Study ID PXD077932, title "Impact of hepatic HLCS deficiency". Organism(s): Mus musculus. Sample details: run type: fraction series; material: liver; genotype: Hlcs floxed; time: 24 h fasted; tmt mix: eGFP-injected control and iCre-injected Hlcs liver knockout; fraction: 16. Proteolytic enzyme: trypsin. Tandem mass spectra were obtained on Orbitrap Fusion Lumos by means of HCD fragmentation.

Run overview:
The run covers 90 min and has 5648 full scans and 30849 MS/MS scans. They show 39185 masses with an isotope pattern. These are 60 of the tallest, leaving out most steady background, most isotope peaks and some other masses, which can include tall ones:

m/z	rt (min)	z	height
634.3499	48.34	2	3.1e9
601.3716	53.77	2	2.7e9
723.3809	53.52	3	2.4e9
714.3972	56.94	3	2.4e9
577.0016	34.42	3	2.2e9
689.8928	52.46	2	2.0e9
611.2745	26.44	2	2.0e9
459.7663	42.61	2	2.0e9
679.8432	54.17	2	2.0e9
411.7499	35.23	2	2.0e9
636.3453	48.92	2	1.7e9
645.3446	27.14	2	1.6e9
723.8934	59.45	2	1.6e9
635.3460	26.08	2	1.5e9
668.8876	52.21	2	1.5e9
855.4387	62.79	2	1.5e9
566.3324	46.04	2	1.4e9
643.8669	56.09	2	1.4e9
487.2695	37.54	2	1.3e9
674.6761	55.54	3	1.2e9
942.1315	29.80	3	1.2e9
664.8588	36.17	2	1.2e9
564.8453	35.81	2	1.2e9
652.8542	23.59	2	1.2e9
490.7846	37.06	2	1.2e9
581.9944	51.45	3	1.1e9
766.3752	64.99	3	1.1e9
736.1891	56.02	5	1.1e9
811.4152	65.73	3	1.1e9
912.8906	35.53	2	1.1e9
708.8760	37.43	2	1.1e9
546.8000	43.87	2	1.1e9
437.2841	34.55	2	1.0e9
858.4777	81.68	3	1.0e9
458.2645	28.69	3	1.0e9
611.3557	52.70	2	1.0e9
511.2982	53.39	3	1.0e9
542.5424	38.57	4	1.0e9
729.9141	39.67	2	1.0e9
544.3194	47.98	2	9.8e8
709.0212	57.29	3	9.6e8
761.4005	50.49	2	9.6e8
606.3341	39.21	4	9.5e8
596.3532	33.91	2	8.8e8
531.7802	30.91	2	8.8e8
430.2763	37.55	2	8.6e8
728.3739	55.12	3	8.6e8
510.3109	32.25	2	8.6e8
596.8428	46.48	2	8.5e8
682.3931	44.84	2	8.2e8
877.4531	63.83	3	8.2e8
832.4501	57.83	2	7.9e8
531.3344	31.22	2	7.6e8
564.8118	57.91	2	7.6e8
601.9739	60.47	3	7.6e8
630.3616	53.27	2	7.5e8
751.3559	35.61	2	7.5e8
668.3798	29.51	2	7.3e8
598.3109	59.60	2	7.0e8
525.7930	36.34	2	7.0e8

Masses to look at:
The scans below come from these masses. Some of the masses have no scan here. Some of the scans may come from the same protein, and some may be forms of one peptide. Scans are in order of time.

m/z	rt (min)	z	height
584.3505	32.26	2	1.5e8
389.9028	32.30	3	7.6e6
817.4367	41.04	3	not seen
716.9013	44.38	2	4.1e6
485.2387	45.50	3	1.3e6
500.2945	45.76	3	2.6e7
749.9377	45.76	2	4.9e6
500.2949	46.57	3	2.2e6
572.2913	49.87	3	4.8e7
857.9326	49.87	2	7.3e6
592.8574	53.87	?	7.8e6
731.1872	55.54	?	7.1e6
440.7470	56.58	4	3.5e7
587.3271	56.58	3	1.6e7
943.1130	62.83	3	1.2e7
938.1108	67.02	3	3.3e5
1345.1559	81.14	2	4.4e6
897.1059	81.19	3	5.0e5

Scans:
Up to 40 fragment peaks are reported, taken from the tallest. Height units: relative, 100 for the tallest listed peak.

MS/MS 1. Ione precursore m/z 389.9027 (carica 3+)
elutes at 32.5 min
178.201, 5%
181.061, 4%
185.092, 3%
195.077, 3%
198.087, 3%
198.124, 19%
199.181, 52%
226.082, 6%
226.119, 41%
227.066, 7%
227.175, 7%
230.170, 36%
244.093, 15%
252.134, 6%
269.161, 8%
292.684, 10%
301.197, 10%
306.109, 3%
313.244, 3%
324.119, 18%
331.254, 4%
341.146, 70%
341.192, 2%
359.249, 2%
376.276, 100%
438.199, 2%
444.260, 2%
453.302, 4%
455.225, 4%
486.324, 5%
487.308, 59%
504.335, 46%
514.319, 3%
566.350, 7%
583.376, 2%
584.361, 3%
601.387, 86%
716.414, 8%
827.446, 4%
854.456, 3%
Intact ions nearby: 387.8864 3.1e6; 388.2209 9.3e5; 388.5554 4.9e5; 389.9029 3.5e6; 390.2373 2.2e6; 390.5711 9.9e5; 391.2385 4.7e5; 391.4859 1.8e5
Best hit: LLPQDPQK(+229.16) 0.99
Fragment annotation: 198.12 is PQ-CO internal, 199.18 is a2, 226.12 is PQ internal, 227.18 is b2, 230.17 is cleaved tag, 244.09 is QD internal, 292.68 is y3-NH3++, 301.20 is y3++, 341.15 is PQD internal, 359.25 is y1-NH3, 376.28 is y1, 438.20 is PQDP internal, 486.32 is y2-H2O, 487.31 is y2-NH3, 504.34 is y2, 583.38 is y3-H2O, 584.36 is y3-NH3, 601.39 is y3, 716.41 is y4, 827.45 is y5-NH3

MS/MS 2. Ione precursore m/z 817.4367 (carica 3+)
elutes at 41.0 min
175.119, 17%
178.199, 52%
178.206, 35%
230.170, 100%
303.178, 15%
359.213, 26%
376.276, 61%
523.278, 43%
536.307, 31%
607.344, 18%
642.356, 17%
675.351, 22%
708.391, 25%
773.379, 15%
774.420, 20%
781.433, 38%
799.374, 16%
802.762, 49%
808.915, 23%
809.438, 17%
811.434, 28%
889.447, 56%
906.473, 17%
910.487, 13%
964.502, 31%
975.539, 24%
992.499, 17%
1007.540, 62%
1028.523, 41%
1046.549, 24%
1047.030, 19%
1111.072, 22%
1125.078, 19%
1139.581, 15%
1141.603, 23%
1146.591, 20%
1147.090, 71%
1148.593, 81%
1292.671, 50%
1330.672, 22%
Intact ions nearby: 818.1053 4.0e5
Best hit: (+229.16)-ETQSVDRLPSTPTTTAC(+57.02)K(+229.16) 0.99
Fragment annotation: 230.17 is cleaved tag, 359.21 is b1, 376.28 is y1, 523.28 is b7++, 536.31 is y2, 607.34 is y3, 675.35 is b4, 708.39 is y4, 774.42 is b5, 781.43 is y12++, 809.44 is y5, 811.43 is p-H2O+++, 889.45 is b6, 910.49 is y6, 1007.54 is y7, 1028.52 is b7-NH3, 1046.55 is y17++, 1141.60 is b8-NH3, 1292.67 is y10

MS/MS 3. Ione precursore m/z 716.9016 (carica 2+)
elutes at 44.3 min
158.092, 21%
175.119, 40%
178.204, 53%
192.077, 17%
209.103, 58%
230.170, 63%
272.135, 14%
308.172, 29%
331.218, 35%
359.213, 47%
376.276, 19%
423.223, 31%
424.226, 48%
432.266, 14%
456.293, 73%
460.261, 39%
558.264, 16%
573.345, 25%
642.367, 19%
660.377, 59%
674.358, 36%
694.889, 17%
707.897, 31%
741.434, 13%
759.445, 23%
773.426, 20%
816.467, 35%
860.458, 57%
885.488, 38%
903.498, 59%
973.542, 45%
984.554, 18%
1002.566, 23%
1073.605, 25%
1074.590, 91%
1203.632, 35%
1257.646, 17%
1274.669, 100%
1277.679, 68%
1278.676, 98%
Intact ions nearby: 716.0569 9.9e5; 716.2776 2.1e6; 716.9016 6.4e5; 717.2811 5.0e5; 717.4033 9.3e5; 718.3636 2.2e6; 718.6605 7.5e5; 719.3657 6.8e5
Best hit: (+229.16)-ETLSVGSVAAGGR 0.99
Fragment annotation: 158.09 is y1-NH3, 175.12 is y1, 230.17 is cleaved tag, 272.14 is y3-NH3, 331.22 is a1, 359.21 is b1, 432.27 is a2, 460.26 is b2, 573.35 is b3, 642.37 is b4-H2O, 660.38 is b4, 674.36 is y8, 707.90 is p-H2O++, 741.43 is b5-H2O, 759.45 is b5, 773.43 is y9, 816.47 is b6, 860.46 is y10, 885.49 is b7-H2O, 903.50 is b7, 973.54 is y11, 984.55 is b8-H2O, 1002.57 is b8, 1073.61 is b9, 1074.59 is y12

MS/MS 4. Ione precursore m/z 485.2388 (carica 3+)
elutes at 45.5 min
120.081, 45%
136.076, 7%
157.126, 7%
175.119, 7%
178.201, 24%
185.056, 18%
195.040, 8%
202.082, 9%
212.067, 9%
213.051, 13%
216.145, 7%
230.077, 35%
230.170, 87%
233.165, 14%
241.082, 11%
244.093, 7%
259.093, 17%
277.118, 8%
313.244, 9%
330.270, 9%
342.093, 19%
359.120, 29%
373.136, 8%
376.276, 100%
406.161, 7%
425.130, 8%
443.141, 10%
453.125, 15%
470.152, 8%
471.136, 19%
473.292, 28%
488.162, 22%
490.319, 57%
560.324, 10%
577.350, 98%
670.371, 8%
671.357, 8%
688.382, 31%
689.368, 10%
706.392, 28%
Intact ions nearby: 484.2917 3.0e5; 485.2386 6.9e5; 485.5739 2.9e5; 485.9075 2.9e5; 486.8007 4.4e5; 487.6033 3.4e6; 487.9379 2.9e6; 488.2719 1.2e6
Best hit: DNEEFLESNK(+229.16) 0.99
Fragment annotation: 120.08 is imm(F), 202.08 is a2, 212.07 is b2-H2O, 213.05 is b2-NH3, 230.08 is b2, 230.17 is cleaved tag, 241.08 is EE-H2O internal, 244.09 is NE internal, 259.09 is EE internal, 277.12 is EF internal, 342.09 is b3-NH3, 359.12 is b3, 373.14 is NEE internal, 376.28 is y1, 406.16 is EEF internal, 470.15 is b4-H2O, 471.14 is b4-NH3, 473.29 is y2-NH3, 488.16 is b4, 490.32 is y2, 560.32 is y3-NH3, 577.35 is y3, 688.38 is y4-H2O, 689.37 is y4-NH3, 706.39 is y4

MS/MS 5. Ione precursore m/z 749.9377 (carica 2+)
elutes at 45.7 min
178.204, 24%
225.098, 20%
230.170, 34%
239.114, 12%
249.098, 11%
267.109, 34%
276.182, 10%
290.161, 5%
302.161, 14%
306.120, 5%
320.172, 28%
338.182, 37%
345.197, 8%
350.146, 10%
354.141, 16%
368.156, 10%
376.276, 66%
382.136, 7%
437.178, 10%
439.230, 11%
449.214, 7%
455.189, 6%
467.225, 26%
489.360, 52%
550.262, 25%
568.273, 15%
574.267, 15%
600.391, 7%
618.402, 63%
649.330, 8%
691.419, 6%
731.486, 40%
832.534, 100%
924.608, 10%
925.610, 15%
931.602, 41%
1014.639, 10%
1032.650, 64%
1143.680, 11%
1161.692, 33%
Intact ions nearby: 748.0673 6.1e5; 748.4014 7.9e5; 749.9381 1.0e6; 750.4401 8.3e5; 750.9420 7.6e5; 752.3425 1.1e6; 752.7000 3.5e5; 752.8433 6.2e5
Best hit: LSHETVTIELK(+229.16) 0.99
Fragment annotation: 225.10 is SH internal, 230.17 is cleaved tag, 239.11 is HE-CO internal, 249.10 is HE-H2O internal, 267.11 is HE internal, 320.17 is b3-H2O, 338.18 is b3, 350.15 is HET-H2O internal, 354.14 is SHE internal, 368.16 is HET internal, 376.28 is y1, 439.23 is a4, 449.21 is b4-H2O, 455.19 is SHET internal, 467.23 is b4, 489.36 is y2, 550.26 is b5-H2O, 568.27 is b5, 600.39 is y3-H2O, 618.40 is y3, 649.33 is b6-H2O, 731.49 is y4, 832.53 is y5, 931.60 is y6, 1014.64 is y7-H2O, 1032.65 is y7, 1143.68 is y8-H2O, 1161.69 is y8

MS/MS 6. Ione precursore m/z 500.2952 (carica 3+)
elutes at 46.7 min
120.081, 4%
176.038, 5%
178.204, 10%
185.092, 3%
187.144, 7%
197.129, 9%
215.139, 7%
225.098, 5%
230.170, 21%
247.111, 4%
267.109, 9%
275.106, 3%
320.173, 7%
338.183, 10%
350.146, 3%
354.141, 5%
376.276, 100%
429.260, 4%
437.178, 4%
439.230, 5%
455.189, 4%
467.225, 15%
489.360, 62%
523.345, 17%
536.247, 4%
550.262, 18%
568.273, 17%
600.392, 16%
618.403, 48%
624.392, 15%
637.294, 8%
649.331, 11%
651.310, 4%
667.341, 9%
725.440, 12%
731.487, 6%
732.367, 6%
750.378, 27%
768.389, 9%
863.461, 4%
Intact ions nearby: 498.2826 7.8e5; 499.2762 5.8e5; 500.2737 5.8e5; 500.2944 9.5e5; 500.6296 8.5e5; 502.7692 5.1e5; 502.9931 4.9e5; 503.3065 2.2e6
The same neutral mass as scan 5, in a different charge state. The peaks in common include scan 5's b3, b4, b5, y1, y2, y3 and y4.
Best hit: LSHETVTIELK(+229.16) 0.99
Fragment annotation: 187.14 is TI-CO internal, 197.13 is TI-H2O internal, 215.14 is TI internal, 225.10 is SH internal, 230.17 is cleaved tag, 267.11 is HE internal, 320.17 is b3-H2O, 338.18 is b3, 354.14 is SHE internal, 376.28 is y1, 439.23 is a4, 455.19 is SHET internal, 467.23 is b4, 489.36 is y2, 550.26 is b5-H2O, 568.27 is b5, 600.39 is y3-H2O, 618.40 is y3, 649.33 is b6-H2O, 667.34 is b6, 731.49 is y4, 750.38 is b7-H2O, 768.39 is b7, 863.46 is b8-H2O

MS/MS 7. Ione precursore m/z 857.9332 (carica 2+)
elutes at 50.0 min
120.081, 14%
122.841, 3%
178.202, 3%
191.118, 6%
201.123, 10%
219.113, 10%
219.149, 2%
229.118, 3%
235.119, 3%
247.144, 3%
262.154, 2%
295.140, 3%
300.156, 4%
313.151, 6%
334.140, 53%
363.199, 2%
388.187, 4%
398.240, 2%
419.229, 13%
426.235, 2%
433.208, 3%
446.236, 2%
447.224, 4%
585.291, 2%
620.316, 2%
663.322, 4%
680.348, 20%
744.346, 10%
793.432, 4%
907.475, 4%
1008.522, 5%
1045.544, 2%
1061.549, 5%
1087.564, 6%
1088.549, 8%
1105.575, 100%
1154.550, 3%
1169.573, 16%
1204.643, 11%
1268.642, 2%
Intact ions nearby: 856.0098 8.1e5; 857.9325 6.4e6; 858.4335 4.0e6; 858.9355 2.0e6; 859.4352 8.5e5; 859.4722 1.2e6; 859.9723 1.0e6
Best hit: FADIVPTNLPHM(+15.99)TSR 0.95
Fragment annotation: 120.08 is imm(F), 191.12 is a2, 219.11 is b2, 262.15 is y2, 295.14 is PTN-H2O internal, 300.16 is ADI internal, 313.15 is PTN internal, 334.14 is b3, 363.20 is y3, 419.23 is a4, 426.24 is PTNL internal, 446.24 is y4-CH4SO, 447.22 is b4, 585.29 is y10++, 680.35 is y6-CH4SO, 744.35 is y6, 793.43 is y7-CH4SO, 907.48 is y8-CH4SO, 1008.52 is y9-CH4SO, 1105.58 is y10-CH4SO, 1169.57 is y10, 1204.64 is y11-CH4SO, 1268.64 is y11

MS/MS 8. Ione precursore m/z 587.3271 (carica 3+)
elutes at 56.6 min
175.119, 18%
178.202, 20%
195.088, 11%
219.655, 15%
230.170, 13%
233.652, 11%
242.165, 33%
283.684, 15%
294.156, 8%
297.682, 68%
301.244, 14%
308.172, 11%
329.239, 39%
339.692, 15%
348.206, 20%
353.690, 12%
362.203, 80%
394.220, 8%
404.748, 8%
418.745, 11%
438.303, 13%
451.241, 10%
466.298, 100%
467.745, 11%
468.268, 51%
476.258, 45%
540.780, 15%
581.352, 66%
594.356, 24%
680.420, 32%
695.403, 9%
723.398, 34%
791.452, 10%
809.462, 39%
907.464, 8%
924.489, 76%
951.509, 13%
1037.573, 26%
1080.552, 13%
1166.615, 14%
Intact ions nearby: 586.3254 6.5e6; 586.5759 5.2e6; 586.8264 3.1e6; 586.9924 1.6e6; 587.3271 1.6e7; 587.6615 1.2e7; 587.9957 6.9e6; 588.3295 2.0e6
Best hit: (+229.16)-VHQEIDEVIGHVR 0.99
Fragment annotation: 175.12 is y1, 195.09 is GH internal, 230.17 is cleaved tag, 233.65 is b2++, 294.16 is GHV internal, 297.68 is b3++, 301.24 is a1, 308.17 is IGH internal, 329.24 is b1, 353.69 is b4-NH3++, 362.20 is b4++, 394.22 is y3-NH3, 418.75 is b5++, 438.30 is a2, 451.24 is y4-NH3, 466.30 is b2, 467.75 is b6-NH3++, 468.27 is y4, 476.26 is b6++, 540.78 is b7++, 581.35 is y5, 594.36 is b3, 680.42 is y6, 695.40 is a4, 723.40 is b4, 791.45 is y7-H2O, 809.46 is y7, 907.46 is y8-NH3, 924.49 is y8, 951.51 is b6, 1037.57 is y9, 1080.55 is b7, 1166.62 is y10

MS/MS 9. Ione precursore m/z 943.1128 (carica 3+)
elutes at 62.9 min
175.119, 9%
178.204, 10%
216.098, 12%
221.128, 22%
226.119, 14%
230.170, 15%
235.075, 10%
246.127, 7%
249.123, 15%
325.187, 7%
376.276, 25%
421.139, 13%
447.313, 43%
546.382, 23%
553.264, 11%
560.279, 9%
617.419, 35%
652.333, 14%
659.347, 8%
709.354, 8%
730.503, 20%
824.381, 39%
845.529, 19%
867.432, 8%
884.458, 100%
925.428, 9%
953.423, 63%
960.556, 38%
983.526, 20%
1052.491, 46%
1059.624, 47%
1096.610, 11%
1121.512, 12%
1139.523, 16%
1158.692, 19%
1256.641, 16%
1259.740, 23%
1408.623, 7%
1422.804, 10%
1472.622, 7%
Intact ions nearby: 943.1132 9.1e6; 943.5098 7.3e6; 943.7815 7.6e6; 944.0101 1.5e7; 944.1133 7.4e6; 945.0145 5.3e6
Best hit: (+229.16)-YC(+57.02)VGDEVSM(+15.99)ADVC(+57.02)LVPQVANAER 0.99
Fragment annotation: 175.12 is y1, 226.12 is PQ internal, 230.17 is cleaved tag, 235.08 is SM(+15.99) internal, 325.19 is VPQ internal, 421.14 is SM(+15.99)AD internal, 553.26 is b2, 560.28 is y5, 652.33 is b3, 659.35 is y6, 709.35 is b4, 824.38 is b5, 867.43 is y8-NH3, 884.46 is y8, 925.43 is a6, 953.42 is b6, 983.53 is y9, 1052.49 is b7, 1096.61 is y10, 1121.51 is b8-H2O, 1139.52 is b8, 1256.64 is y11, 1408.62 is b11-CH4SO, 1472.62 is b11

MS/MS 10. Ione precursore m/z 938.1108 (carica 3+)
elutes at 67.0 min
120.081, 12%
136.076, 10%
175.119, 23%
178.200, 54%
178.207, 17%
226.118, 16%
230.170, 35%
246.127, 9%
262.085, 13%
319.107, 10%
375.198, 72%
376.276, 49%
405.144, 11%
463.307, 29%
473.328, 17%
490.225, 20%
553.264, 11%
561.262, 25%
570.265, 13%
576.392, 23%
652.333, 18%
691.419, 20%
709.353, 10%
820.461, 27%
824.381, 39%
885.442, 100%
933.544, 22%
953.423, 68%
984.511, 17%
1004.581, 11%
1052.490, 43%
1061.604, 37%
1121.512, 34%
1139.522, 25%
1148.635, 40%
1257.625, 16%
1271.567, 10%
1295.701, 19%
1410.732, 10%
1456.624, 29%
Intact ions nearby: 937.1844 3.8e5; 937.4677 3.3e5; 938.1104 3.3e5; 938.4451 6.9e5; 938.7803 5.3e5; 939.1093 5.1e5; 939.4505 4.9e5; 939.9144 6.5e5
Against scan 9, the neutral mass is about 15.01 Da lighter. Shared peaks include that scan's b2, b3, b4, b5, b6, b7, b8 and y1.
Best hit: (+229.16)-YC(+57.02)VGDEVSMADVC(+57.02)LVPQVAN(+0.98)AER 0.99
Fragment annotation: 136.08 is imm(Y), 175.12 is y1, 226.12 is PQ internal, 230.17 is cleaved tag, 375.20 is y3, 405.14 is SMAD internal, 490.23 is y4, 553.26 is b2, 561.26 is y5, 652.33 is b3, 709.35 is b4, 824.38 is b5, 885.44 is y8, 953.42 is b6, 984.51 is y9, 1052.49 is b7, 1121.51 is b8-H2O, 1139.52 is b8, 1257.63 is y11, 1456.62 is b11

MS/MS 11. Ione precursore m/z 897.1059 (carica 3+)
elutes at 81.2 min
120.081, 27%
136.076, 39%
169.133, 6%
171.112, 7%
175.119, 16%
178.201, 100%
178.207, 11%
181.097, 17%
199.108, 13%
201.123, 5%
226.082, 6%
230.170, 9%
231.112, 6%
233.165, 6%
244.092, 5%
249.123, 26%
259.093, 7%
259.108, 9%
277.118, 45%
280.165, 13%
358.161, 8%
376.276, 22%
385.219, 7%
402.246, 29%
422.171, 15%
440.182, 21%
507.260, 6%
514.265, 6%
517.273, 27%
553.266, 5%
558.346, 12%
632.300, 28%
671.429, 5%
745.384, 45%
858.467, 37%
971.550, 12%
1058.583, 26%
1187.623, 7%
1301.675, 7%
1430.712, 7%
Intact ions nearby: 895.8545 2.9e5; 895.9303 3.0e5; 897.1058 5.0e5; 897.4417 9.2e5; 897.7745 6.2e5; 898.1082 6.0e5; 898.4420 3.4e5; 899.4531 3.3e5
Best hit: EFYLFPTVFDENESLLLDDNIR 0.99
Fragment annotation: 120.08 is imm(F), 136.08 is imm(Y), 171.11 is PT-CO internal, 175.12 is y1, 181.10 is PT-H2O internal, 199.11 is PT internal, 201.12 is TV internal, 226.08 is EN-H2O internal, 244.09 is EN internal, 249.12 is a2, 259.11 is b2-H2O, 277.12 is b2, 385.22 is y3-NH3, 402.25 is y3, 422.17 is b3-H2O, 440.18 is b3, 517.27 is y4, 553.27 is b4, 632.30 is y5, 745.38 is y6, 858.47 is y7, 971.55 is y8, 1058.58 is y9, 1187.62 is y10, 1301.68 is y11, 1430.71 is y12

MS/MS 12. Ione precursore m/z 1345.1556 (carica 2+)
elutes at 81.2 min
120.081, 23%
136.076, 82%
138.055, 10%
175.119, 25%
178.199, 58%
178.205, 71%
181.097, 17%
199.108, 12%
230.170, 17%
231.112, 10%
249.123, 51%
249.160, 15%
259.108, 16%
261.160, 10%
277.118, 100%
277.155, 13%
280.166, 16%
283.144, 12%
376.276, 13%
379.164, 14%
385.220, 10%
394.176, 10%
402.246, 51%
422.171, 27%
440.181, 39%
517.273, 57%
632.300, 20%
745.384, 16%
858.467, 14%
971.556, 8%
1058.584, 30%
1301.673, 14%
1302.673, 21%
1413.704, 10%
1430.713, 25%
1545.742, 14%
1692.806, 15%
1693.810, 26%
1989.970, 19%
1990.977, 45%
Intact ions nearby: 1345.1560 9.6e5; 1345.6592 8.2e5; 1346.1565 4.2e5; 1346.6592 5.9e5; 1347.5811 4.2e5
Same neutral mass as scan 11, in a different charge state and at about the same time. Recurring here: scan 11's y4, y5, y6, y7, y8, y9, y11 and y12.
Best hit: EFYLFPTVFDENESLLLDDNIR 0.99
Fragment annotation: 120.08 is imm(F), 136.08 is imm(Y), 175.12 is y1, 181.10 is PT-H2O internal, 199.11 is PT internal, 249.12 is a2, 249.16 is YL-CO internal, 259.11 is b2-H2O, 261.16 is LF internal, 277.12 is b2, 277.16 is YL internal, 385.22 is y3-NH3, 402.25 is y3, 422.17 is b3-H2O, 440.18 is b3, 517.27 is y4, 632.30 is y5, 745.38 is y6, 858.47 is y7, 971.56 is y8, 1058.58 is y9, 1301.67 is y11, 1302.67 is y11 M+1, 1430.71 is y12, 1545.74 is y13, 1692.81 is y14, 1693.81 is y14 M+1, 1989.97 is y17

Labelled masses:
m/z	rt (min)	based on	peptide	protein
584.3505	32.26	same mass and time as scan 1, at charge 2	LLPQDPQK(+229.16)	Gstz1
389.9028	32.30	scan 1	LLPQDPQK(+229.16)	Gstz1
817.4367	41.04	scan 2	(+229.16)-ETQSVDRLPSTPTTTAC(+57.02)K(+229.16)	Larp4b
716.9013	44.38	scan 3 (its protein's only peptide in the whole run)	(+229.16)-ETLSVGSVAAGGR	Hars2 (rests on one peptide)
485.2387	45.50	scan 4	DNEEFLESNK(+229.16)	Cp
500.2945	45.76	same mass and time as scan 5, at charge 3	LSHETVTIELK(+229.16)	Snrpd1
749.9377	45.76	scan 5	LSHETVTIELK(+229.16)	Snrpd1
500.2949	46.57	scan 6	LSHETVTIELK(+229.16)	Snrpd1
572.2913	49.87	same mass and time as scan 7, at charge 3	FADIVPTNLPHM(+15.99)TSR	Cyp2d26
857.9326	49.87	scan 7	FADIVPTNLPHM(+15.99)TSR	Cyp2d26
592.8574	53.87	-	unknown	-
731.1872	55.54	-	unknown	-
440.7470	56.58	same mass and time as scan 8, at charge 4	(+229.16)-VHQEIDEVIGHVR	Cyp2d26
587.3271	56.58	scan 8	(+229.16)-VHQEIDEVIGHVR	Cyp2d26
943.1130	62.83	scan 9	(+229.16)-YC(+57.02)VGDEVSM(+15.99)ADVC(+57.02)LVPQVANAER	Gstz1
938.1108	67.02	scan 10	(+229.16)-YC(+57.02)VGDEVSMADVC(+57.02)LVPQVAN(+0.98)AER	Gstz1
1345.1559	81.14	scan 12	EFYLFPTVFDENESLLLDDNIR	Cp
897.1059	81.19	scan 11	EFYLFPTVFDENESLLLDDNIR	Cp

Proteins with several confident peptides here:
- Scans 1, 9 and 10: 2 peptides of Maleylacetoacetate isomerase (Gstz1, Q9WVL0). These scans cover residues 88-95 and 153-175 of its 216 residues.
- Scans 4, 11 and 12: 2 peptides of Ceruloplasmin (Cp, Q61147). These scans cover residues 572-593 and 943-952 of its 1061 residues.
- Scans 7 and 8: 2 peptides of Cytochrome P450 2D26 (Cyp2d26, Q8CIM7). These scans cover residues 334-346 and 369-383 of its 500 residues.